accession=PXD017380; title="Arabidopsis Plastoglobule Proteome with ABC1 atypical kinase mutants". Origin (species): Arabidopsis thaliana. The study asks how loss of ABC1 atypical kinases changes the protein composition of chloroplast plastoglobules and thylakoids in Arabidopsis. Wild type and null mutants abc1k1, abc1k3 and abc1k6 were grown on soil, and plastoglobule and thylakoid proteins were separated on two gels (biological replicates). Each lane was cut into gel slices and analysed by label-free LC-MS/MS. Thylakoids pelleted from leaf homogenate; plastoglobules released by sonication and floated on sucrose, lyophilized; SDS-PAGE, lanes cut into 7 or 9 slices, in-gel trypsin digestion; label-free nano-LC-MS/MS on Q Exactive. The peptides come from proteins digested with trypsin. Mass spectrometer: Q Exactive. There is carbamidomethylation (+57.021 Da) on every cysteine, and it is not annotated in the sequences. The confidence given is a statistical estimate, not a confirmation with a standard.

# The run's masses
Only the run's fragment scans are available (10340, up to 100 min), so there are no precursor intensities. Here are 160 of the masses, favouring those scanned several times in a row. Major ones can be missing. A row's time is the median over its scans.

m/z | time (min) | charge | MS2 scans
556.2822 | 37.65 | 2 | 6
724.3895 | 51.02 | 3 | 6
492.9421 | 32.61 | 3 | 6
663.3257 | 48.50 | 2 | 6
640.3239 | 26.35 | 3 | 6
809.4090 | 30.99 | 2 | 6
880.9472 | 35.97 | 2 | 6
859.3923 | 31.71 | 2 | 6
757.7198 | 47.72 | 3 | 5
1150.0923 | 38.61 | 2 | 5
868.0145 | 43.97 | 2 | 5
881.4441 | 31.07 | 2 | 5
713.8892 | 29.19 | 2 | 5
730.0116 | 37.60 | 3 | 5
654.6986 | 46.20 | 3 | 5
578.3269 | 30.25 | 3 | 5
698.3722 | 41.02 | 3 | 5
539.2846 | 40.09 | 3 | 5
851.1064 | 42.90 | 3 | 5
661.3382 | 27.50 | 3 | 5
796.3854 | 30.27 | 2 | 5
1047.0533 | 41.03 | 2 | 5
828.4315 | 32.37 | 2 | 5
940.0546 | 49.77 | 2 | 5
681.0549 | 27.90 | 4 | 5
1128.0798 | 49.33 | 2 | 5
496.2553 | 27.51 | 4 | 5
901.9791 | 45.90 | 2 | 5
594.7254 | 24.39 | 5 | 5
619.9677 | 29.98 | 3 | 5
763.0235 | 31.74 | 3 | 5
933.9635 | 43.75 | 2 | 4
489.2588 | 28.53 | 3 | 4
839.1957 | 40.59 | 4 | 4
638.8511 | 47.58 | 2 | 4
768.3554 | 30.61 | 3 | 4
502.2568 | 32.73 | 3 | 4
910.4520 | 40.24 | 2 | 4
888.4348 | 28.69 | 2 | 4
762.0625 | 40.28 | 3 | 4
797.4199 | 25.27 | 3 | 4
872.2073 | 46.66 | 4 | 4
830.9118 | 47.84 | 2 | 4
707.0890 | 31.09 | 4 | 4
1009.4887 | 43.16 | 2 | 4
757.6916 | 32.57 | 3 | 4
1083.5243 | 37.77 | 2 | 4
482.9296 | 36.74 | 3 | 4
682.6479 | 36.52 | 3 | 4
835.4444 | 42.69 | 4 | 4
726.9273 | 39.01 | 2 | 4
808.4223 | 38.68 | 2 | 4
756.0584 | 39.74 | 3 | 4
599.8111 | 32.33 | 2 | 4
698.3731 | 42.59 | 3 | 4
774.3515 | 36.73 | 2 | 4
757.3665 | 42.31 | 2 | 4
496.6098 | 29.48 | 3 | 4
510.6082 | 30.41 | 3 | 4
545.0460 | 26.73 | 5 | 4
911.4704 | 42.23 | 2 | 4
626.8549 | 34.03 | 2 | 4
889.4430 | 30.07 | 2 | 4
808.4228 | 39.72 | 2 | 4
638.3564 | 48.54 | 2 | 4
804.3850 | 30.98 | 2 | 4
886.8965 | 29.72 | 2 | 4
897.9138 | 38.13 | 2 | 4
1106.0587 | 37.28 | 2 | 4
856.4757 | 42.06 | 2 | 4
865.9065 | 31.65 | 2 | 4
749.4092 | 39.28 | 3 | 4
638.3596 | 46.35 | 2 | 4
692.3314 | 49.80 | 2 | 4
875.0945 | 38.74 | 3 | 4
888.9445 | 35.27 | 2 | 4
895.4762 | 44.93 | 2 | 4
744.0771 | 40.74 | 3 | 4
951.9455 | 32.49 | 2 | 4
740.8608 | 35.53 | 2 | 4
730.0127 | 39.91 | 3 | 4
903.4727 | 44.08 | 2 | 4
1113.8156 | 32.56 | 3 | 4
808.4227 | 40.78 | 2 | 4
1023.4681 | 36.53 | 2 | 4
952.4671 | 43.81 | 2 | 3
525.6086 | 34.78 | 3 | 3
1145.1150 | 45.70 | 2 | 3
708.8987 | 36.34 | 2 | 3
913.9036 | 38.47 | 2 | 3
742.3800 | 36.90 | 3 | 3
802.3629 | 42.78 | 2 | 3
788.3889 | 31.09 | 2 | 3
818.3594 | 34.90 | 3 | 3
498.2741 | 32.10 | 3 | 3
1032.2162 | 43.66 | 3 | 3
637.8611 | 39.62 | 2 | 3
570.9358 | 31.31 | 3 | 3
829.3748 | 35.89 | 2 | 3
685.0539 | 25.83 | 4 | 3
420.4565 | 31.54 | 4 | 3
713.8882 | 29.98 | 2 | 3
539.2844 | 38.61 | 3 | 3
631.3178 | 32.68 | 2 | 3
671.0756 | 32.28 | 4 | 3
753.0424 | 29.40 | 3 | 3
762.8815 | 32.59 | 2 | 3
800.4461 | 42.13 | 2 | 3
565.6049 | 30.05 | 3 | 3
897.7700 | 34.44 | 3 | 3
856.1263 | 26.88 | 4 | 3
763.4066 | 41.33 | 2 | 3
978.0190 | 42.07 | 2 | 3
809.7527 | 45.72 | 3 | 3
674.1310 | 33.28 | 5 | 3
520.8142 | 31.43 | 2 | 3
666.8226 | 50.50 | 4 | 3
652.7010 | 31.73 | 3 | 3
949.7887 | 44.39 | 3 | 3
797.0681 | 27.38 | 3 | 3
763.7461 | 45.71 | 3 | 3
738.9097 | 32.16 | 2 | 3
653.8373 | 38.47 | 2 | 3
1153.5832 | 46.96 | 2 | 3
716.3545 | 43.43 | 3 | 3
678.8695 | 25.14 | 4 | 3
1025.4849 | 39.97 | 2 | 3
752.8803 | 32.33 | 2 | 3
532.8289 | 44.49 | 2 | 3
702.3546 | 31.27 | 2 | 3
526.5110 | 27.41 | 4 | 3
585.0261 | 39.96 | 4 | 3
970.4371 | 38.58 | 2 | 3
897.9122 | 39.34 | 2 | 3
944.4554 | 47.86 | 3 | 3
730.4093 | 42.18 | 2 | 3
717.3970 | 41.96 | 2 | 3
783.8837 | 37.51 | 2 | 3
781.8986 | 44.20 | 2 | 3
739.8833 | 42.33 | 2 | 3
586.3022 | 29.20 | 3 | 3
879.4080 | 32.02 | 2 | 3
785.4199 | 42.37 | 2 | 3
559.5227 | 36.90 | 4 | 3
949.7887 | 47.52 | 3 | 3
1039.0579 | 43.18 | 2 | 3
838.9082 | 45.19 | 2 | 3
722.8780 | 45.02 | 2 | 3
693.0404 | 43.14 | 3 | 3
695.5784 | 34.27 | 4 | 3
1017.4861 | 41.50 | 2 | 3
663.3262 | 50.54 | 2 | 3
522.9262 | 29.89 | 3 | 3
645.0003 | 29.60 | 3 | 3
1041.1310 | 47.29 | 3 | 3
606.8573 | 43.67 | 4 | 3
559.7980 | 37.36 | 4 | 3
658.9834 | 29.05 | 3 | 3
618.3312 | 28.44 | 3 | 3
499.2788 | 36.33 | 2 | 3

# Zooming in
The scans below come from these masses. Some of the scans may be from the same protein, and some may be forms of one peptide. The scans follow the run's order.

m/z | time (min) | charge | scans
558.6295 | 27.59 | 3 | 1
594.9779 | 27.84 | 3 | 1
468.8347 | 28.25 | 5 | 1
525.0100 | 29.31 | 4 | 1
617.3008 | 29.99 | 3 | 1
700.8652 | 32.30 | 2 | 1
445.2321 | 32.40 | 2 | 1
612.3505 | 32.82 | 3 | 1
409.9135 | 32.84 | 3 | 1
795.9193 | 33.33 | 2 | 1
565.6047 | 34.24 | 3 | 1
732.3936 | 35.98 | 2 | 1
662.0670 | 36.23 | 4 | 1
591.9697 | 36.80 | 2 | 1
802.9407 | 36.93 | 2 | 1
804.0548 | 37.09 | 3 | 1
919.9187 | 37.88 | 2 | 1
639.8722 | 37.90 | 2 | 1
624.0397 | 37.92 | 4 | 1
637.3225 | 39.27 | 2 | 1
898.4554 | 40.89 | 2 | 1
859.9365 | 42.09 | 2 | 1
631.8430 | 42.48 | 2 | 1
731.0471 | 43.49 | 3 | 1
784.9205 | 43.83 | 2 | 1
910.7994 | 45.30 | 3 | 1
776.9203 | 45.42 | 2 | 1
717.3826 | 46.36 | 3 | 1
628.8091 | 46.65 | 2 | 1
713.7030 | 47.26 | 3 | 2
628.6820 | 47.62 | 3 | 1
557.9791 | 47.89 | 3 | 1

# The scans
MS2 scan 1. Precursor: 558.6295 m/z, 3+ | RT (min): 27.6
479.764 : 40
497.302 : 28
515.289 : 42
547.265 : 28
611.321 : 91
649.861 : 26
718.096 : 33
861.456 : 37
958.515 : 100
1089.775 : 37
Peak identities: 611.321 = y5, 861.456 = y7 +IH, 958.515 = y8 +P, 479.764 = y8 2+, 649.861 = y12 2+
Likeliest peptide: M[Oxidation]VEGLVAPIHPETHK
Certainty: very likely

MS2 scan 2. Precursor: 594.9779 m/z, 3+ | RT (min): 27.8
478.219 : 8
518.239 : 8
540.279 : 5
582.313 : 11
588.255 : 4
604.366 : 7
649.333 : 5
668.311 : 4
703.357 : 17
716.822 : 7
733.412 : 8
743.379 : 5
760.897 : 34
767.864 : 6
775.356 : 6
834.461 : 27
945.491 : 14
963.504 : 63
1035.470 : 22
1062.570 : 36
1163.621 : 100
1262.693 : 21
Peak identities: 604.366 = y5, 733.412 = y6 +E, 834.461 = y7 +T, 963.504 = y8 +E, 1062.570 = y9 +V, 1163.621 = y10 +T, 582.313 = y10 2+, 1262.693 = y11 +V, 760.897 = y14 2+ +NGS, 945.491 = y8-H2O
Likeliest peptide: YVNGSVTVETEEVTKK
Certainty: near certain

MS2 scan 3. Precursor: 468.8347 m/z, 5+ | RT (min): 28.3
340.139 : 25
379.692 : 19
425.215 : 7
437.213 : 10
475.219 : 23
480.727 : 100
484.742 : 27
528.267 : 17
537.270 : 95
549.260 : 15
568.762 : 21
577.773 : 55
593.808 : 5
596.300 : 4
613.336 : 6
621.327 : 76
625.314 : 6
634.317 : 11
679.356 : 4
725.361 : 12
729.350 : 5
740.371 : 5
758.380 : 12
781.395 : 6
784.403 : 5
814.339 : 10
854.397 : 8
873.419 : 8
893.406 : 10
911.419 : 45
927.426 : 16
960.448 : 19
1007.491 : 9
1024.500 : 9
Peak identities: 621.327 = y5, 758.380 = y6 +H, 379.692 = y6 2+, 873.419 = y7 +D, 437.213 = y7 2+, 960.448 = y8 +S, 480.727 = y8 2+, 537.270 = y9 2+ +L, 593.808 = y10 2+ +L, 613.336 = b6, 484.742 = b9 2+ +PEE, 549.260 = b10 2+ +E, 577.773 = b11 2+ +G, 634.317 = b12 2+ +L, 528.267 = b15 3+ +LSD, 740.371 = y6-H2O, 596.300 = b6-NH3, 568.762 = b11-H2O 2+, 625.314 = b12-H2O 2+, 725.361 = b14-H2O 2+, 475.219 = int PYVD
Likeliest peptide: KDPGSKPEEEGLLSDHPYVDK
Certainty: very likely

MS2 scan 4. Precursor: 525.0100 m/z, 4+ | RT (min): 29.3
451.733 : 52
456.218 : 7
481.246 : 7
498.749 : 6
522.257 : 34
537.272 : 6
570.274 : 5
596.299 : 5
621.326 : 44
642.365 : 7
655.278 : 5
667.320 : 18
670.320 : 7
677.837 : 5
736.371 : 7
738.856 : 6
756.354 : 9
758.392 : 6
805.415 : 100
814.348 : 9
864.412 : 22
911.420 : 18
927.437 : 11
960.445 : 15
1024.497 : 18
Compared with scan 3, the neutral mass is about 243.13 Da lighter. Recurring here: that scan's y5, y6, y8 and y9 2+.
Peak identities: 621.326 = y5, 758.392 = y6 +H, 960.445 = y8 +SD, 537.272 = y9 2+ +L, 864.412 = y15 2+, 667.320 = y18 3+ +GSK, 596.299 = b6, 911.420 = b9 +EEG, 1024.497 = b10 +L, 670.320 = b13 2+ +LSD, 738.856 = b14 2+ +H, 677.837 = y12-H2O 2+
Likeliest peptide: PGSKPEEEGLLSDHPYVDK
Certainty: very likely

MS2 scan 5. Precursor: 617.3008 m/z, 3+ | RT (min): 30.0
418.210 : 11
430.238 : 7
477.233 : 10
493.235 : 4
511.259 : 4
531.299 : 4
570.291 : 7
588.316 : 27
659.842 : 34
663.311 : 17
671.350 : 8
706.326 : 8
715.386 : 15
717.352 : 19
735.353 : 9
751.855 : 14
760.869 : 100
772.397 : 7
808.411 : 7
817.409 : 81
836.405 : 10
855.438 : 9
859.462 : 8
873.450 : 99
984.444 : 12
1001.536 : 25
Peak identities: 477.233 = y4, 663.311 = y5 +W, 873.450 = y7 +PI, 1001.536 = y8 +K, 659.842 = y11 2+ +STE, 717.352 = y12 2+ +D, 760.869 = y13 2+ +S, 817.409 = y14 2+ +I, 855.438 = y7-H2O, 751.855 = y13-H2O 2+, 808.411 = y14-H2O 2+, 735.353 = b13-H2O 2+
Likeliest peptide: SEISDSTEKPIWNSEK
Certainty: near certain

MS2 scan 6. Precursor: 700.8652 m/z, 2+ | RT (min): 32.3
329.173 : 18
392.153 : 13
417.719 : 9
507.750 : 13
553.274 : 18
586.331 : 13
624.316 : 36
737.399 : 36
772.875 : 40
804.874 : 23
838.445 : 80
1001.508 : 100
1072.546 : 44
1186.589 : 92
Peak identities: 553.274 = y4, 624.316 = y5 +A, 737.399 = y6 +L, 838.445 = y7 +T, 1001.508 = y8 +Y, 1072.546 = y9 +A, 1186.589 = y10 +N
Likeliest peptide: ITNAYTLAYQSR
Certainty: near certain

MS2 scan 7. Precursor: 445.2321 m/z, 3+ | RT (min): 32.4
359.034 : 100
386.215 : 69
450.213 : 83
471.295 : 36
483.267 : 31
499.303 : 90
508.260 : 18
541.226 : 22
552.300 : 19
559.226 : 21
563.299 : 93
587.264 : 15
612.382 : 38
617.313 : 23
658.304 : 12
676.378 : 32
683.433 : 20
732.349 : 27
Peak identities: 450.213 = y3 +QM[Oxidation]R, 563.299 = y4 +L, 676.378 = y5 +L, 587.264 = b6, 658.304 = b7 +A, 386.215 = y3-CH4SO, 612.382 = y5-CH4SO
Likeliest peptide: VSEAEAALLQM[Oxidation]R
Certainty: very likely

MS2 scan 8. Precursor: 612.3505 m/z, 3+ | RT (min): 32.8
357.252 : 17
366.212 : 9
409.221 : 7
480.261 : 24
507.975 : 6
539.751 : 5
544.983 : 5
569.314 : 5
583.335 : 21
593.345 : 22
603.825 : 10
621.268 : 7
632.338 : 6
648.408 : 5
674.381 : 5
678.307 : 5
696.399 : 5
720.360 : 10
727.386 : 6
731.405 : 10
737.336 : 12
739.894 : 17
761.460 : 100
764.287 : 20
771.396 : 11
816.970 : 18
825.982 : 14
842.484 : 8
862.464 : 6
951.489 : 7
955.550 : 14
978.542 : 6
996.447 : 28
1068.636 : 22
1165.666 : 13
Peak identities: 357.252 = y3 +PIK, 842.484 = y7, 955.550 = y8 +L, 1068.636 = y9 +I, 648.408 = y11 2+ +VK, 761.460 = y13 2+ +PE, 507.975 = y13 3+, 825.982 = y14 2+ +E, 739.894 = b13 2+, 816.970 = y14-H2O 2+, 862.464 = b8-H2O
Likeliest peptide: SPEPEVKILVDRDPIK
Certainty: very likely

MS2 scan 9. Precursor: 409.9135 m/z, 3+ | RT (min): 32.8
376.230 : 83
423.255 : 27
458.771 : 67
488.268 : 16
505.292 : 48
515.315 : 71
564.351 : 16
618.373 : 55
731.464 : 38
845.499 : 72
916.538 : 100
Peak identities: 505.292 = y3 +RW[Oxidation]K, 618.373 = y4 +I, 731.464 = y5 +L, 845.499 = y6 +N, 423.255 = y6 2+, 916.538 = y7 +A, 458.771 = y7 2+, 515.315 = y8 2+ +L, 376.230 = y9 3+ +P, 488.268 = y3-NH3
Likeliest peptide: TPLANLIRW[Oxidation]K
Certainty: likely

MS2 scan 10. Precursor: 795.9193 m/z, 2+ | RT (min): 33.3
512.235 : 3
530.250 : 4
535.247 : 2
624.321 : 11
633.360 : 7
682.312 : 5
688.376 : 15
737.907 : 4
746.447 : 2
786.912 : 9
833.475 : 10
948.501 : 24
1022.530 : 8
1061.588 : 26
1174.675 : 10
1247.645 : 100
Peak identities: 633.360 = y6, 746.447 = y7 +I, 833.475 = y8 +S, 948.501 = y9 +D, 1061.588 = y10 +I, 1174.675 = y11 +L, 530.250 = b5, 512.235 = b5-H2O, 786.912 = precursor-H2O 2+
Likeliest peptide: EASELIDSIGSDVKK
Certainty: very likely

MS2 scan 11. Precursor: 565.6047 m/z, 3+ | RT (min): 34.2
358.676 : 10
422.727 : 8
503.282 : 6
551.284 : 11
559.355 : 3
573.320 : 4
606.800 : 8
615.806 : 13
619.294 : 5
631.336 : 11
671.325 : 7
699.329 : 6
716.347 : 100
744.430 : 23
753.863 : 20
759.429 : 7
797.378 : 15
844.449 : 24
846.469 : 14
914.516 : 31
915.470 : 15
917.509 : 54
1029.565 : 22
Peak identities: 716.347 = y6, 358.676 = y6 2+, 844.449 = y7 +K, 422.727 = y7 2+, 915.470 = y8 +A, 551.284 = y9 2+ +W, 615.806 = y10 2+ +E, 753.863 = y12 2+ +FE, 797.378 = y13 2+ +S, 699.329 = y6-NH3, 606.800 = y10-H2O 2+, 671.325 = y11-H2O 2+
Likeliest peptide: TSFEEWAKP[Oxidation]GHFSR
Certainty: toss-up
Alternative assignments: TSFEEWAKPGH[Oxidation]FSR - long shot

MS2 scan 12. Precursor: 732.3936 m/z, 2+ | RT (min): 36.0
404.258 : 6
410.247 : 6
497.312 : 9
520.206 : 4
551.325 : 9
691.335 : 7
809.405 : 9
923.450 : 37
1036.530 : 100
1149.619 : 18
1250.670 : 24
Peak identities: 404.258 = y4, 551.325 = y5 +F, 809.405 = y7 +EE, 923.450 = y8 +N, 1036.530 = y9 +L, 1149.619 = y10 +I, 1250.670 = y11 +T, 410.247 = b4-H2O, 520.206 = int NEEF
Likeliest peptide: VNTILNEEFVASK
Certainty: near certain

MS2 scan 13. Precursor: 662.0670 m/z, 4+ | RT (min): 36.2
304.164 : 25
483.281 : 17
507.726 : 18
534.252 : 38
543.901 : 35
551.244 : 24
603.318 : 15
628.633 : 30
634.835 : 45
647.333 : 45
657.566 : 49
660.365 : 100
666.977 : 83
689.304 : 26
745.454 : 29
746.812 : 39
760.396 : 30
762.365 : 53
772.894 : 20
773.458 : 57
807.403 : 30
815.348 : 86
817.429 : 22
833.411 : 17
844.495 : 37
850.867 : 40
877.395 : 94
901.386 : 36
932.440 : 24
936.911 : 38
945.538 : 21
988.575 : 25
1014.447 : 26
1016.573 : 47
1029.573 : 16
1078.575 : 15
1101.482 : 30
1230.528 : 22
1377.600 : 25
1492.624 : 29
Peak identities: 304.164 = y2 +ER, 534.252 = y4 +TE, 647.333 = y5 +I, 762.365 = y6 +D, 877.395 = y7 +D, 1014.447 = y8 +H, 507.726 = y8 2+, 1101.482 = y9 +S, 551.244 = y9 2+, 1230.528 = y10 +E, 1377.600 = y11 +F, 689.304 = y11 2+, 1492.624 = y12 +D, 746.812 = y12 2+, 815.348 = y13 2+ +H, 543.901 = y13 3+, 850.867 = y14 2+ +A, 901.386 = y15 2+ +T, 936.911 = y16 2+ +A, 660.365 = b5, 773.458 = b6 +I, 844.495 = b7 +A, 945.538 = b8 +T, 1016.573 = b9 +A, 634.835 = b11 2+ +HD, 772.894 = b13 2+ +FE, 628.633 = b16 3+ +SHD, 666.977 = b17 3+ +D, 807.403 = b14-H2O 2+, 745.454 = a6, 988.575 = a9, 657.566 = precursor-H2O 4+
Likeliest peptide: RIWFGIATAHDFESHDDITEER
Certainty: near certain

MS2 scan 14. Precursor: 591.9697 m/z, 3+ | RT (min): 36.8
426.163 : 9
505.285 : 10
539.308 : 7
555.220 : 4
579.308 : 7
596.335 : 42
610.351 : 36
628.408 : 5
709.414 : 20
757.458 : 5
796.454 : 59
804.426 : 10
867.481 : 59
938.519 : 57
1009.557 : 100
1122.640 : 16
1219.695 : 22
Peak identities: 539.308 = y4, 596.335 = y5 +G, 709.414 = y6 +L, 796.454 = y7 +S, 867.481 = y8 +A, 938.519 = y9 +A, 1009.557 = y10 +A, 505.285 = y10 2+, 1122.640 = y11 +I, 1219.695 = y12 +P, 610.351 = y12 2+, 426.163 = b3 +FDY, 579.308 = y5-NH3
Likeliest peptide: FDYEPIAAASLGQVHR
Certainty: very likely
Alternative assignments: FDYEPLAAASIGQVHR - long shot

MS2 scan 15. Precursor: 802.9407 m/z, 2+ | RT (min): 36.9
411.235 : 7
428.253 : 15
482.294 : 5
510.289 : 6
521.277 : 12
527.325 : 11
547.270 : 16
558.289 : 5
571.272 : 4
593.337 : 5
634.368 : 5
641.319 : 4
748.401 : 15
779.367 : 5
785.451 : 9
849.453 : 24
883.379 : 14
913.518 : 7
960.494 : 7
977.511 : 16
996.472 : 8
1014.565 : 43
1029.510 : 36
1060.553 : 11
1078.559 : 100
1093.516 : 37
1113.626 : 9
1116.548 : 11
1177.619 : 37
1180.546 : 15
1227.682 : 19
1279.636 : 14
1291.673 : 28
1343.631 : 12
Peak identities: 521.277 = y4, 634.368 = y5 +L, 748.401 = y6 +N, 849.453 = y7 +T, 977.511 = y8 +Q, 1078.559 = y9 +T, 1177.619 = y10 +V, 1291.673 = y11 +N, 428.253 = b4, 527.325 = b5 +V, 785.451 = y7-CH4SO, 913.518 = y8-CH4SO, 960.494 = y8-NH3, 1014.565 = y9-CH4SO, 1060.553 = y9-H2O, 1113.626 = y10-CH4SO, 510.289 = b5-NH3
Likeliest peptide: SLLNVTQTNLM[Oxidation]LNK
Certainty: near certain

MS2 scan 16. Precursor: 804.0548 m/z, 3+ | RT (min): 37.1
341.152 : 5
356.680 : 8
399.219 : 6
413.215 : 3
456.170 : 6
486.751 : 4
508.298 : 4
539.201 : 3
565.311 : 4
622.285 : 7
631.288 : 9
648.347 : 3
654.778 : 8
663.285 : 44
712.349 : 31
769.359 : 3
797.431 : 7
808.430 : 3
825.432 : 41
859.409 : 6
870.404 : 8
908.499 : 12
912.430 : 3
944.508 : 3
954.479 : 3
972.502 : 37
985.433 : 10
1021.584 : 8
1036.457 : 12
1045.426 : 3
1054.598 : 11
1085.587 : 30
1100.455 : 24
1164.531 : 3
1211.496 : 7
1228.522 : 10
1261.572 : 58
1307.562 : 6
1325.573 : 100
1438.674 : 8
Peak identities: 622.285 = y5, 769.359 = y6 +F, 870.404 = y7 +T, 985.433 = y8 +D, 1100.455 = y9 +D, 1228.522 = y10 +Q, 1325.573 = y11 +P, 663.285 = y11 2+, 1438.674 = y12 +L, 565.311 = b6, 712.349 = b7 +M[Oxidation], 356.680 = b7 2+, 825.432 = b8 +I, 413.215 = b8 2+, 972.502 = b9 +F, 486.751 = b9 2+, 1085.587 = b10 +L, 1036.457 = y9-CH4SO, 1211.496 = y10-NH3, 1261.572 = y11-CH4SO, 1307.562 = y11-H2O, 631.288 = y11-CH4SO 2+, 654.778 = y11-NH3 2+, 648.347 = b7-CH4SO, 908.499 = b9-CH4SO, 954.479 = b9-H2O, 1021.584 = b10-CH4SO, 797.431 = a8, 944.508 = a9
Likeliest peptide: LHTGVGM[Oxidation]IFLPQDDTFM[Oxidation]QEAK
Certainty: near certain

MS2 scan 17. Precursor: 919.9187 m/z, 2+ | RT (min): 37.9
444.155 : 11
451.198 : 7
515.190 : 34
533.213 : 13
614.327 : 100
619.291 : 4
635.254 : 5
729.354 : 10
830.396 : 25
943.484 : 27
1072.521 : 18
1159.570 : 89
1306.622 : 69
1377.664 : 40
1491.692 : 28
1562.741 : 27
Peak identities: 614.327 = y5, 729.354 = y6 +D, 830.396 = y7 +T, 943.484 = y8 +L, 1072.521 = y9 +E, 1159.570 = y10 +S, 1306.622 = y11 +F, 1377.664 = y12 +A, 1491.692 = y13 +N, 1562.741 = y14 +A, 533.213 = b5, 444.155 = b4-H2O, 515.190 = b5-H2O
Likeliest peptide: EM[Oxidation]ANAFSELTDPVDQR
Certainty: near certain

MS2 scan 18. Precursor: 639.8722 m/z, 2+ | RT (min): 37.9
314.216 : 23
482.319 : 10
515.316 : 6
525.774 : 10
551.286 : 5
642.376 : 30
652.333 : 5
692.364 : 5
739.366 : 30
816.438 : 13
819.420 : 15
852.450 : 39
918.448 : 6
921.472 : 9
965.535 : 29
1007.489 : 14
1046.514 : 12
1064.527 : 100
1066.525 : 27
Peak identities: 551.286 = y5, 652.333 = y6 +T, 739.366 = y7 +S, 852.450 = y8 +I, 965.535 = y9 +I
Likeliest peptide: TIVIISTAEFGK
Certainty: very likely

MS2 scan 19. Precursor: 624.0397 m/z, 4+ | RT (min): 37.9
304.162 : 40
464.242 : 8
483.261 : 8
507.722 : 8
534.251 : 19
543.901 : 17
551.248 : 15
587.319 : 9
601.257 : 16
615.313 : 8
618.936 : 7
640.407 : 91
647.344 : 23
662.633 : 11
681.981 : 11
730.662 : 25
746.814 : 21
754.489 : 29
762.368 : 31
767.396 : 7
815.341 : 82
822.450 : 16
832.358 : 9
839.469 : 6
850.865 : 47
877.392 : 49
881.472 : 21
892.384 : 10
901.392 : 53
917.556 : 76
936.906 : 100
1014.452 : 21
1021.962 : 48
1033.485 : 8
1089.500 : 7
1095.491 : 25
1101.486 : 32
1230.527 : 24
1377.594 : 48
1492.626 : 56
Relative to scan 13, the neutral mass is about 152.11 Da lighter. Recurring here: that scan's y11, y12, y12 2+, y13 2+, y13 3+, y14 2+, y15 2+ and y16 2+.
Peak identities: 534.251 = y4, 647.344 = y5 +I, 762.368 = y6 +D, 877.392 = y7 +D, 1014.452 = y8 +H, 507.722 = y8 2+, 1101.486 = y9 +S, 551.248 = y9 2+, 1230.527 = y10 +E, 1377.594 = y11 +F, 1492.626 = y12 +D, 746.814 = y12 2+, 815.341 = y13 2+ +H, 543.901 = y13 3+, 850.865 = y14 2+ +A, 901.392 = y15 2+ +T, 601.257 = y15 3+, 936.906 = y16 2+ +A, 662.633 = y17 3+ +I, 1021.962 = y18 2+ +G, 304.162 = b2 +IW[Trp->Kynurenin], 1095.491 = b19 2+, 730.662 = b19 3+, 892.384 = y15-H2O 2+
Likeliest peptide: IW[Trp->Kynurenin]FGIATAHDFESHDDITEER
Certainty: very likely

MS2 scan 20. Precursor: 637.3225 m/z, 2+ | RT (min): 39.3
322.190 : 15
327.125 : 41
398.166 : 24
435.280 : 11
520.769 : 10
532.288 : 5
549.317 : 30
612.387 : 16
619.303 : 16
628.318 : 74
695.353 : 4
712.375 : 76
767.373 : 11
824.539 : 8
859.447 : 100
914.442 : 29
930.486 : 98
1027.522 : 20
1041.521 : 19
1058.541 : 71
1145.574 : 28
Peak identities: 322.190 = y2 +FR, 549.317 = y4 +NL, 712.375 = y5 +Y, 859.447 = y6 +F, 930.486 = y7 +A, 1058.541 = y8 +Q, 1145.574 = y9 +S, 532.288 = y4-NH3, 695.353 = y5-NH3, 1041.521 = y8-NH3, 327.125 = b3-NH3, 398.166 = b4-NH3, 628.318 = precursor-H2O 2+
Likeliest peptide: QSQAFYNLFR
Certainty: near certain

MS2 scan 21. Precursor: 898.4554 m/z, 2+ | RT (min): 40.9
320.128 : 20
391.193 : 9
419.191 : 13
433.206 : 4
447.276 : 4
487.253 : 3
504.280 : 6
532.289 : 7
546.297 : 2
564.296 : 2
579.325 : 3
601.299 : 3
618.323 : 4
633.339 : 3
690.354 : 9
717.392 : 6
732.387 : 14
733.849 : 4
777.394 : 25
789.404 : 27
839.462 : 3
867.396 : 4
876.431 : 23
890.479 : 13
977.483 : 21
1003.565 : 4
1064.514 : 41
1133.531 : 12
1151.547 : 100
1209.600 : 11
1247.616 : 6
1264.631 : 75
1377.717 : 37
Peak identities: 564.296 = y5, 789.404 = y8 +GPA, 876.431 = y9 +S, 977.483 = y10 +T, 1151.547 = y12 +SS, 1264.631 = y13 +L, 1377.717 = y14 +L, 320.128 = b3 +GFD, 419.191 = b4 +V, 732.387 = b7 +LLS, 1064.514 = b11, 1133.531 = y12-H2O, 1247.616 = y13-NH3
Likeliest peptide: GFDVLLSSTSGPAFNAGR
Certainty: near certain

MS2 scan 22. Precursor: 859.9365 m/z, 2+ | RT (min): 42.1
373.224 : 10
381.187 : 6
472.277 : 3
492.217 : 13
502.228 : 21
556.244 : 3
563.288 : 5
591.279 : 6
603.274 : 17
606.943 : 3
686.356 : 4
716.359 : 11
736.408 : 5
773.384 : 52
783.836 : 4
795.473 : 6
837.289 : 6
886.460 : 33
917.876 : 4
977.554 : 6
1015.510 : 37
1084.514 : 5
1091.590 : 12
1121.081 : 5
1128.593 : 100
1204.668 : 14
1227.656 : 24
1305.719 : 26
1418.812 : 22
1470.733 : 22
Peak identities: 502.228 = y4, 603.274 = y5 +T, 716.359 = y6 +I, 773.384 = y7 +G, 886.460 = y8 +L, 1015.510 = y9 +E, 1128.593 = y10 +L, 1227.656 = y11 +V, 1470.733 = y13 +DQ, 591.279 = b5, 686.356 = b6-H2O, 563.288 = a5
Likeliest peptide: TFDQVLELGITPDDR
Certainty: near certain
Looks chimeric with: NWITINQLYTVPTR (2+), giving 1091.590 = y9, 1204.668 = y10, 1305.719 = y11, 1418.812 = y12

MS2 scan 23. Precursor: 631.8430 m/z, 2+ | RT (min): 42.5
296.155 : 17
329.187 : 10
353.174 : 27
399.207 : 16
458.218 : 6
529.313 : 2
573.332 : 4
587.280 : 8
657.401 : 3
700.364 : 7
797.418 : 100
Peak identities: 329.187 = y3 +PGR, 587.280 = y5 +EE, 700.364 = y6 +L, 797.418 = y7 +P, 399.207 = y7 2+, 296.155 = b3 +[Gln->pyro-Glu]-QAL
Likeliest peptide: [Gln->pyro-Glu]-QALGLPLEEPGR
Certainty: very likely

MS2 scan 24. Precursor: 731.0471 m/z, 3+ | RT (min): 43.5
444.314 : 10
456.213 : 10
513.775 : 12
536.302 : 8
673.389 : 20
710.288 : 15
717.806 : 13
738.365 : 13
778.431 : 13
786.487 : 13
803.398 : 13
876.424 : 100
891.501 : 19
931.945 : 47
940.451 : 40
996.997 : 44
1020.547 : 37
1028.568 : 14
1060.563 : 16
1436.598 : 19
Peak identities: 444.314 = y4, 891.501 = y8, 1028.568 = y9 +H, 738.365 = y13 2+, 876.424 = y15 2+ +FE, 940.451 = y16 2+ +Q, 996.997 = y17 2+ +I, 931.945 = y16-NH3 2+
Likeliest peptide: VVIQFEDFANHNAFDLLAK
Certainty: very likely

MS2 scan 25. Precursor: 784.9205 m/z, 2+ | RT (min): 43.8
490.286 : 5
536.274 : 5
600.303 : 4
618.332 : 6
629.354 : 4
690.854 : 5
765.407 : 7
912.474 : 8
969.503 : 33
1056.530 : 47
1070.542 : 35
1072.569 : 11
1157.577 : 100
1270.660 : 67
Peak identities: 618.332 = y4, 765.407 = y5 +F, 912.474 = y6 +F, 969.503 = y7 +G, 1056.530 = y8 +S, 1157.577 = y9 +T, 1270.660 = y10 +I, 690.854 = y11-H2O 2+
Likeliest peptide: GIQITSGFFQIW[Oxidation]R
Certainty: likely

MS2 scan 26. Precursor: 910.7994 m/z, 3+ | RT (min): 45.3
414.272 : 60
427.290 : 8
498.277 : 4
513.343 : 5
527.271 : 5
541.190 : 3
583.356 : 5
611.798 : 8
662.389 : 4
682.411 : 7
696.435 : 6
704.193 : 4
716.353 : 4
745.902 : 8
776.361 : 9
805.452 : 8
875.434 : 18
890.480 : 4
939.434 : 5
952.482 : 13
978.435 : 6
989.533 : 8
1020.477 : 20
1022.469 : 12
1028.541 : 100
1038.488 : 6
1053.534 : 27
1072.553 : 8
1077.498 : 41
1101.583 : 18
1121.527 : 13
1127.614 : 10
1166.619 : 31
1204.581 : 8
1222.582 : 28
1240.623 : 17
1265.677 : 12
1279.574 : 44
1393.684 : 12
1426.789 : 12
Peak identities: 414.272 = y4, 513.343 = y5 +V, 805.452 = y7 +EY, 952.482 = y8 +M[Oxidation], 1053.534 = y9 +T, 527.271 = y9 2+, 1166.619 = y10 +L, 1265.677 = y11 +V, 745.902 = y13 2+ +PQ, 875.434 = b7, 1038.488 = b8 +Y, 989.533 = y9-CH4SO, 1020.477 = b8-H2O, 1121.527 = b9-H2O, 1222.582 = b10-H2O, 776.361 = int PSIYWE
Likeliest peptide: VPSIYWEYTTPQVLTM[Oxidation]EYVPGIK
Certainty: very likely

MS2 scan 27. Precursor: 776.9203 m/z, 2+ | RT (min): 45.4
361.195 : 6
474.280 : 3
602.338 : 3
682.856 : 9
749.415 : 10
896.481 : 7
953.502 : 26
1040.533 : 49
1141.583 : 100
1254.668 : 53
Peak identities: 361.195 = y2 +WR, 474.280 = y3 +I, 602.338 = y4 +Q, 749.415 = y5 +F, 896.481 = y6 +F, 953.502 = y7 +G, 1040.533 = y8 +S, 1141.583 = y9 +T, 1254.668 = y10 +I, 682.856 = y11-H2O 2+
Likeliest peptide: GIQITSGFFQIWR
Certainty: near certain

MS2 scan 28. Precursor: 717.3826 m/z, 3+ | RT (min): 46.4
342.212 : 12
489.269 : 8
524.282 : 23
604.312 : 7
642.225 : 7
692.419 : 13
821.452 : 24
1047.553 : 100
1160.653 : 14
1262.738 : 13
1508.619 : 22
Peak identities: 692.419 = y6, 821.452 = y7 +E, 1047.553 = y9 +PE, 524.282 = y9 2+, 1160.653 = y10 +L, 489.269 = b4
Likeliest peptide: VIEFPVASM[Oxidation]LPEEAFSVIR
Certainty: very likely

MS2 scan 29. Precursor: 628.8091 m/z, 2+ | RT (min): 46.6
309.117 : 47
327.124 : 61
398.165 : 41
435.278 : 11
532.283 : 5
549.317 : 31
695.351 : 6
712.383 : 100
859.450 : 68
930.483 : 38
Compared with scan 20, the neutral mass is about 17.03 Da lighter. Shared peaks include scan 20's y4, y5, y6 and y7.
Peak identities: 435.278 = y3 +LFR, 549.317 = y4 +N, 712.383 = y5 +Y, 859.450 = y6 +F, 930.483 = y7 +A, 327.124 = b3 +[Gln->pyro-Glu]-QSQ, 398.165 = b4 +A, 532.283 = y4-NH3, 695.351 = y5-NH3, 309.117 = b3-H2O
Likeliest peptide: [Gln->pyro-Glu]-QSQAFYNLFR
Certainty: near certain

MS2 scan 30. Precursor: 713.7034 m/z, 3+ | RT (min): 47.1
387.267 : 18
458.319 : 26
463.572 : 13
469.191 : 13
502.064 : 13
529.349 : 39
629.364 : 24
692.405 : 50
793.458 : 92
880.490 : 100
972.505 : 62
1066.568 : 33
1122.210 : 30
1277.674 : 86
Peak identities: 387.267 = y3 +LVR, 529.349 = y5 +AA, 692.405 = y6 +Y, 793.458 = y7 +T, 880.490 = y8 +S, 1066.568 = y9 +W, 1277.674 = y11 +PN
Likeliest peptide: DLITNGFTPNWSTYAALVR
Certainty: very likely

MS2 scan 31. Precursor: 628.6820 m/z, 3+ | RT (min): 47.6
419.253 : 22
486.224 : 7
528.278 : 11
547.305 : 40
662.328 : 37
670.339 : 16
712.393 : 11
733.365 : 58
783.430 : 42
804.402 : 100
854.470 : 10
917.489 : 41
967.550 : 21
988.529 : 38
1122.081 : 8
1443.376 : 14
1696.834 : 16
Peak identities: 547.305 = y4, 662.328 = y5 +D, 733.365 = y6 +A, 804.402 = y7 +A, 917.489 = y8 +I, 988.529 = y9 +A, 670.339 = b7, 783.430 = b8 +L, 967.550 = b10 +LA
Likeliest peptide: LAAIGEDLLAIAADQPFR
Certainty: very likely

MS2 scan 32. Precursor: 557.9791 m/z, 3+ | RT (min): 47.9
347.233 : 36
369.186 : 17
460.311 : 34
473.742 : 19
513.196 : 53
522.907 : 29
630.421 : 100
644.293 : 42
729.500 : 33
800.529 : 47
Peak identities: 347.233 = y3 +ISK, 460.311 = y4 +L, 630.421 = y6 +AV, 729.500 = y7 +V, 800.529 = y8 +A, 644.293 = b6, 513.196 = b5-H2O
Likeliest peptide: ETENGLVEAVAVLISK
Certainty: very likely

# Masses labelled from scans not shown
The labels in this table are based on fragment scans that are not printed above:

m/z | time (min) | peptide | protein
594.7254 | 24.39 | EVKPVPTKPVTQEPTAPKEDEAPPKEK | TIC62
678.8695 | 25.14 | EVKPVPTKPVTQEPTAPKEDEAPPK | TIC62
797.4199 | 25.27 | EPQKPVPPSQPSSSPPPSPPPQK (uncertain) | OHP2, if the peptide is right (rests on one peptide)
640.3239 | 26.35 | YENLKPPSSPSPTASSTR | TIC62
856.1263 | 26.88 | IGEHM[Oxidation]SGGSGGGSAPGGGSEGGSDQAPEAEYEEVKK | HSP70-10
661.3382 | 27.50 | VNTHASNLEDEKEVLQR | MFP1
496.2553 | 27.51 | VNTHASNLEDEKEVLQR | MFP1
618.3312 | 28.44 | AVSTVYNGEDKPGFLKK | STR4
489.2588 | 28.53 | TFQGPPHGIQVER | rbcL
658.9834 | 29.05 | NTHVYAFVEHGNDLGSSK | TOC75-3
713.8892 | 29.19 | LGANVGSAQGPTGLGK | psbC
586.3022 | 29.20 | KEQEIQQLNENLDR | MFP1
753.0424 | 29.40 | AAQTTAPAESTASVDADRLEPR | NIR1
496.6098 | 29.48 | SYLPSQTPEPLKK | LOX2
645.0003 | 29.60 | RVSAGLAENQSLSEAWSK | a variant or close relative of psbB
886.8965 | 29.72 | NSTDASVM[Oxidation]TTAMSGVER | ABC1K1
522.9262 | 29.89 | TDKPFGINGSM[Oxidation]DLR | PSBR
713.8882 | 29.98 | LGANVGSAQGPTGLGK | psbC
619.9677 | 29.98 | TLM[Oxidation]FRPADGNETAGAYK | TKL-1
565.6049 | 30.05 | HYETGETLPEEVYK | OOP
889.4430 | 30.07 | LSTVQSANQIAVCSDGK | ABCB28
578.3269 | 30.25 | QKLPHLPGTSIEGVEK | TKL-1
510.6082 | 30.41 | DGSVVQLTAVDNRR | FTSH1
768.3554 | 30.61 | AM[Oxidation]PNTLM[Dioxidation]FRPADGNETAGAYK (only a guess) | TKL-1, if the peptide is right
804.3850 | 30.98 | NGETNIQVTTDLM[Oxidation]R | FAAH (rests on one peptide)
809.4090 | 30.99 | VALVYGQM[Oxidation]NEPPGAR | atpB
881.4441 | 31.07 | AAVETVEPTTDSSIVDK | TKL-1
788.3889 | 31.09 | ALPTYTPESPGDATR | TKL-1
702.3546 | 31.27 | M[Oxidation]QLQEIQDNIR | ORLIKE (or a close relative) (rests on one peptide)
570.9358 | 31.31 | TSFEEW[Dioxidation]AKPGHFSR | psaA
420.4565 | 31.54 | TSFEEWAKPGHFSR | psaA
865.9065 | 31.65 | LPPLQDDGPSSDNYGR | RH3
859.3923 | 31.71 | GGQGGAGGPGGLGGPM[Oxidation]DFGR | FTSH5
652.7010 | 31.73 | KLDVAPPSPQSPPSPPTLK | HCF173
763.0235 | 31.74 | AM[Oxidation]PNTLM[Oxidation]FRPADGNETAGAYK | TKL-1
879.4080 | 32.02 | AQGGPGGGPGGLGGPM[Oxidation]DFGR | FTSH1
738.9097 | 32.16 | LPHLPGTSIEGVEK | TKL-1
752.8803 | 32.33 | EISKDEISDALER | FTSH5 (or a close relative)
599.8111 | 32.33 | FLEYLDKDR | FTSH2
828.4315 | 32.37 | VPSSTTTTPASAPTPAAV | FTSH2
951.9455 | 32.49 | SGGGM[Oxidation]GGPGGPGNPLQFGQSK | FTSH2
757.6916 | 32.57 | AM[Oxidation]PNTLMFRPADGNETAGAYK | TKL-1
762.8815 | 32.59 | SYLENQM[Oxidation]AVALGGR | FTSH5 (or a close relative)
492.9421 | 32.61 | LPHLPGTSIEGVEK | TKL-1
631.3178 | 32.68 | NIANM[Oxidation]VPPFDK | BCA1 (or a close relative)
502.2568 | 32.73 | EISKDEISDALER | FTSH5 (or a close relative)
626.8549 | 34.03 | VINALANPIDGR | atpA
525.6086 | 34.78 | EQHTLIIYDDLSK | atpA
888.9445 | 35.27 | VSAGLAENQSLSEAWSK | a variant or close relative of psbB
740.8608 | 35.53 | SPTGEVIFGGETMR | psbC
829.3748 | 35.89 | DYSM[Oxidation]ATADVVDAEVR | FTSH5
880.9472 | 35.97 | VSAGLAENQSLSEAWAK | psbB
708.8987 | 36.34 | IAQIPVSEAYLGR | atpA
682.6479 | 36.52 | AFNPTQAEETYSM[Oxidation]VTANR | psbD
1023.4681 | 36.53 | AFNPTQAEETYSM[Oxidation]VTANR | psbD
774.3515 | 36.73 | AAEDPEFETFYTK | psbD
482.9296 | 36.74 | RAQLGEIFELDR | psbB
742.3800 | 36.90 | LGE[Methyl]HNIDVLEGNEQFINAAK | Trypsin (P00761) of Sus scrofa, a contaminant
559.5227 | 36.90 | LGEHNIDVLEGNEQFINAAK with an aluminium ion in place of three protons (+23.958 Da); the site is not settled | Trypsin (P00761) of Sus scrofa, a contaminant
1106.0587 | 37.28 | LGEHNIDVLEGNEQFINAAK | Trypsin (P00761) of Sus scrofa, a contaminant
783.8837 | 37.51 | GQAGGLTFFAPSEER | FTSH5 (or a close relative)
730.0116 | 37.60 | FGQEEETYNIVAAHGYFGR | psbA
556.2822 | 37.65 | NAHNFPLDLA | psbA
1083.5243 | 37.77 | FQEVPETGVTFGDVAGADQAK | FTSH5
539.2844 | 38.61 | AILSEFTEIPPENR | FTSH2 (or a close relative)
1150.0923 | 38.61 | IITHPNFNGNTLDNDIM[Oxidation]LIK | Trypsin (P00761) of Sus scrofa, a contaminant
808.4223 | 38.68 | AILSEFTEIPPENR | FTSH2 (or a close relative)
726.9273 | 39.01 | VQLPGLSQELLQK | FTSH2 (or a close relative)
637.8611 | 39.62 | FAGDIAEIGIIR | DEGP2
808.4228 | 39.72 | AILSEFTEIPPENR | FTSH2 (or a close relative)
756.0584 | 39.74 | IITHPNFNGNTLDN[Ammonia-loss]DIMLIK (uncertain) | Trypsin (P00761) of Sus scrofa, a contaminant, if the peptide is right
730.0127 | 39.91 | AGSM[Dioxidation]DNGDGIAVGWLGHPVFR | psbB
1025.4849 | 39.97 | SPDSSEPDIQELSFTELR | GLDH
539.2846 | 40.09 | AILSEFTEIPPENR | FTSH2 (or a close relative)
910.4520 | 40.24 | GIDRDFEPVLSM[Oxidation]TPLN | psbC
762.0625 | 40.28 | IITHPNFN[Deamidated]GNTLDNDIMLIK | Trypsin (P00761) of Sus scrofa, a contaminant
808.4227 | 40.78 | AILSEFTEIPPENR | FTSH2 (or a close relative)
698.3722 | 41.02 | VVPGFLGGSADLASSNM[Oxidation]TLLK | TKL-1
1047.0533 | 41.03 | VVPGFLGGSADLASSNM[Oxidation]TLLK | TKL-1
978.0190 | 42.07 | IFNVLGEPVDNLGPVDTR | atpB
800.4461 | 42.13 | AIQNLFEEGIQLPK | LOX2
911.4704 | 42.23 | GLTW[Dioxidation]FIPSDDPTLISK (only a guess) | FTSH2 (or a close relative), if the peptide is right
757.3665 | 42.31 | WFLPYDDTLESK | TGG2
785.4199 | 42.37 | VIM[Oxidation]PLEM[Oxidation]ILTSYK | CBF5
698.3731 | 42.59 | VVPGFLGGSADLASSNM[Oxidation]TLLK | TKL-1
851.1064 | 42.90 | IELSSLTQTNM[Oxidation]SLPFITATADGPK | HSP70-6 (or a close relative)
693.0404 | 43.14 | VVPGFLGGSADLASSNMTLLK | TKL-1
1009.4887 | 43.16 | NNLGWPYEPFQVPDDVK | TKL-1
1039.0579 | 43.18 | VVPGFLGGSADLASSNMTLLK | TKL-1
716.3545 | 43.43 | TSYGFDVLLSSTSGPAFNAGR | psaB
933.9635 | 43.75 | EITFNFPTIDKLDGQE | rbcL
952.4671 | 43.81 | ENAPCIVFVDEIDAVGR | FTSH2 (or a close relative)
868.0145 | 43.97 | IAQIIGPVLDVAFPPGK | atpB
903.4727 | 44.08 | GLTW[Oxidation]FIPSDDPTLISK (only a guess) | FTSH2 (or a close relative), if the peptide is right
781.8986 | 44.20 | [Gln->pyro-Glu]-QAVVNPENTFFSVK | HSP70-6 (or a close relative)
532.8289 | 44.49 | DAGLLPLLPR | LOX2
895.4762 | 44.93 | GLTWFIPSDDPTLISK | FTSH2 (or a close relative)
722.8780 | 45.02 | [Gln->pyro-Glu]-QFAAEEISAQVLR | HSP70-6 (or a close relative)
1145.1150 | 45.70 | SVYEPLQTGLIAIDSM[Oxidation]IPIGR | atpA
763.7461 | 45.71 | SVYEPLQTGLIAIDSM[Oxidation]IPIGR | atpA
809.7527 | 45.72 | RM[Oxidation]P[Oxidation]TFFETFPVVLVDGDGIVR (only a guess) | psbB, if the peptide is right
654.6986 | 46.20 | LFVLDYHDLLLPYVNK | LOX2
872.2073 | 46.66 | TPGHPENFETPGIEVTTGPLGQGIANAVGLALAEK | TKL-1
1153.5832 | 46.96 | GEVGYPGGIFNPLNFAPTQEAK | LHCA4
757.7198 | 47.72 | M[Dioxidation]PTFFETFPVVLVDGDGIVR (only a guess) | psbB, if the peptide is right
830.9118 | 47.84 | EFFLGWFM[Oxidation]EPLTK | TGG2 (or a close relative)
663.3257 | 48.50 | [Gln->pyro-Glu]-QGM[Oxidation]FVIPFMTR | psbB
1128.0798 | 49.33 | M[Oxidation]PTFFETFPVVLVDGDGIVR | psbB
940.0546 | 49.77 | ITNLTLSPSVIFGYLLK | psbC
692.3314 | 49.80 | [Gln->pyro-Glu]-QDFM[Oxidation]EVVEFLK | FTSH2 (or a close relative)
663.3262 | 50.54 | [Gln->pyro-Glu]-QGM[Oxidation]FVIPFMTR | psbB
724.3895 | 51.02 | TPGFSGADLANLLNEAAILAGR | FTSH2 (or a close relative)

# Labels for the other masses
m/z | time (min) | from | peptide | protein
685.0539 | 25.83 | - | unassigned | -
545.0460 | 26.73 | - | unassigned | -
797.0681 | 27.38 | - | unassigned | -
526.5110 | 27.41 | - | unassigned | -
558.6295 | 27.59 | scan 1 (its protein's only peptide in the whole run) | M[Oxidation]VEGLVAPIHPETHK | PDIL5-3 (rests on one peptide)
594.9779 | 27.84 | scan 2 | YVNGSVTVETEEVTKK | ABC1K8
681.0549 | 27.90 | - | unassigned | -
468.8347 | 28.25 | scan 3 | KDPGSKPEEEGLLSDHPYVDK | PTAC10
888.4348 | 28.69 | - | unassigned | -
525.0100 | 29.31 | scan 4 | PGSKPEEEGLLSDHPYVDK | PTAC10
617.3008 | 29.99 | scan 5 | SEISDSTEKPIWNSEK | PSD3
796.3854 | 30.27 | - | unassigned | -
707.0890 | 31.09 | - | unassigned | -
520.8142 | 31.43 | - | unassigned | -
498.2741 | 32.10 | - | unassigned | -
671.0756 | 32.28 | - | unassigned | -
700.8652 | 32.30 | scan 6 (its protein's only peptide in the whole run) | ITNAYTLAYQSR | FC2 (rests on one peptide)
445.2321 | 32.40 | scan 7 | VSEAEAALLQM[Oxidation]R | P67
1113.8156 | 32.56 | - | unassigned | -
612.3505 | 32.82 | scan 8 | SPEPEVKILVDRDPIK | psaA
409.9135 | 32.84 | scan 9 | TPLANLIRW[Oxidation]K (uncertain) | psaB, if the peptide is right
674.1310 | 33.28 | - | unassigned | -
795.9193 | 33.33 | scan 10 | EASELIDSIGSDVKK | P67
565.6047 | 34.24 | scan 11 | TSFEEWAKP[Oxidation]GHFSR (only a guess) | psaA, if the peptide is right
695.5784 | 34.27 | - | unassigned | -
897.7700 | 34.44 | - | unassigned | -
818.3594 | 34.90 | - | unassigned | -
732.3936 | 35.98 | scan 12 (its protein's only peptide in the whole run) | VNTILNEEFVASK | 2-oxoglutarate dehydrogenase, mitochondrial (F4IWV2) (rests on one peptide)
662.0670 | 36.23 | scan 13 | RIWFGIATAHDFESHDDITEER | psaB
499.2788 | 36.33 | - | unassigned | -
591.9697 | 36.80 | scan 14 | FDYEPIAAASLGQVHR | ABC1K8 (or a close relative)
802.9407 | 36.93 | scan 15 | SLLNVTQTNLM[Oxidation]LNK | GATC
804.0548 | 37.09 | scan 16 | LHTGVGM[Oxidation]IFLPQDDTFM[Oxidation]QEAK | GLU1
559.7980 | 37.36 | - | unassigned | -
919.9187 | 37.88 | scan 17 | EM[Oxidation]ANAFSELTDPVDQR | OVA5
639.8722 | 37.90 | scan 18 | TIVIISTAEFGK | PSD3
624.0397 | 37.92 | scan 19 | IW[Trp->Kynurenin]FGIATAHDFESHDDITEER | psaB
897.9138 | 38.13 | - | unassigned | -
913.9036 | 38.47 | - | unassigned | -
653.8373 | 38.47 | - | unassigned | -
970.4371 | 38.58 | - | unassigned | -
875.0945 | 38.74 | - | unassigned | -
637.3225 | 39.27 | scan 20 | QSQAFYNLFR | ABC1K8
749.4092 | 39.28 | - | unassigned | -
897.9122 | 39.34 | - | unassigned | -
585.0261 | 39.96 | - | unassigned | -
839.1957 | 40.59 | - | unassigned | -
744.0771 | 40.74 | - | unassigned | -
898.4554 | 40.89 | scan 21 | GFDVLLSSTSGPAFNAGR | psaB
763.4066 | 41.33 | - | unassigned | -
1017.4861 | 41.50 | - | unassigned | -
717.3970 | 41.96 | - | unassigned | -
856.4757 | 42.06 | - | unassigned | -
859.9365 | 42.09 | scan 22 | TFDQVLELGITPDDR | P67
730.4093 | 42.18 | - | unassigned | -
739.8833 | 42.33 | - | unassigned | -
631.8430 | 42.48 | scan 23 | [Gln->pyro-Glu]-QALGLPLEEPGR | PTAC10
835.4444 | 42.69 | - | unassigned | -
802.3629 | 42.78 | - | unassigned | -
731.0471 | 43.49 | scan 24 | VVIQFEDFANHNAFDLLAK | NADP-ME4
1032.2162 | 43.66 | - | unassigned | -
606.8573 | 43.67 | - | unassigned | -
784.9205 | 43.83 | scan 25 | GIQITSGFFQIW[Oxidation]R (uncertain) | psaA, if the peptide is right
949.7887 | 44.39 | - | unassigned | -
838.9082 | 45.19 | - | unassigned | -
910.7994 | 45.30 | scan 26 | VPSIYWEYTTPQVLTM[Oxidation]EYVPGIK | ABC1K8
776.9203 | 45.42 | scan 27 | GIQITSGFFQIWR | psaA
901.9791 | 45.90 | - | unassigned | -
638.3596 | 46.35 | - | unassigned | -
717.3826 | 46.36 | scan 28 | VIEFPVASM[Oxidation]LPEEAFSVIR | Uncharacterized protein At4g30720 (Q0WVH3)
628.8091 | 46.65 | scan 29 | [Gln->pyro-Glu]-QSQAFYNLFR | ABC1K8
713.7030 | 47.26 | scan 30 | DLITNGFTPNWSTYAALVR | P67
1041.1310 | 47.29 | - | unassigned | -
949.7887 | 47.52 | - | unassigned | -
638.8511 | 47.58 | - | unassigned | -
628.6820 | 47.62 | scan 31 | LAAIGEDLLAIAADQPFR | ABC1K8
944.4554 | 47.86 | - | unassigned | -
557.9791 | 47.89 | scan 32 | ETENGLVEAVAVLISK | GATC
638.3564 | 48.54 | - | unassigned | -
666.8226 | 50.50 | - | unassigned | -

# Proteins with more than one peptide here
- Scans 2, 14, 20, 26, 29 and 31: 5 peptides of Protein ACTIVITY OF BC1 COMPLEX KINASE 8, chloroplastic (ABC1K8, Q93Y08). These scans cover residues 113-128, 289-304, 392-414, 571-588 and 649-658 of its 761 residues. 1 of the peptides could also come from a close relative.
- Scans 3, 4 and 23: 3 peptides of Protein PLASTID TRANSCRIPTIONALLY ACTIVE 10 (PTAC10, F4JF21). These scans cover residues 383-403 and 532-543 of its 668 residues.
- Scans 5 and 18: 2 peptides of Phosphatidylserine decarboxylase proenzyme 3 (PSD3, A4GNA8). These scans cover residues 84-99 and 537-548 of its 635 residues.
- Scans 7, 10, 22 and 30: 4 peptides of Pentatricopeptide repeat-containing protein At4g16390, chloroplastic (P67, Q8GWE0). These scans cover residues 340-358, 437-448, 478-492 and 544-558 of its 702 residues.
- Scans 8 and 27: 2 peptides of Photosystem I P700 chlorophyll a apoprotein A1 (psaA, P56766). These scans cover residues 5-20 and 134-146 of its 750 residues. Scans 11 and 25 may belong here too.
- Scans 13, 19 and 21: 3 peptides of Photosystem I P700 chlorophyll a apoprotein A2 (psaB, P56767). These scans cover residues 20-41 and 473-490 of its 734 residues. Scan 9 may belong here too.
- Scans 15 and 32: 2 peptides of Glutamyl-tRNA(Gln) amidotransferase subunit C, chloroplastic/mitochondrial (GATC, A0A7G2F5J0). These scans cover residues 268-283 and 661-674 of its 890 residues.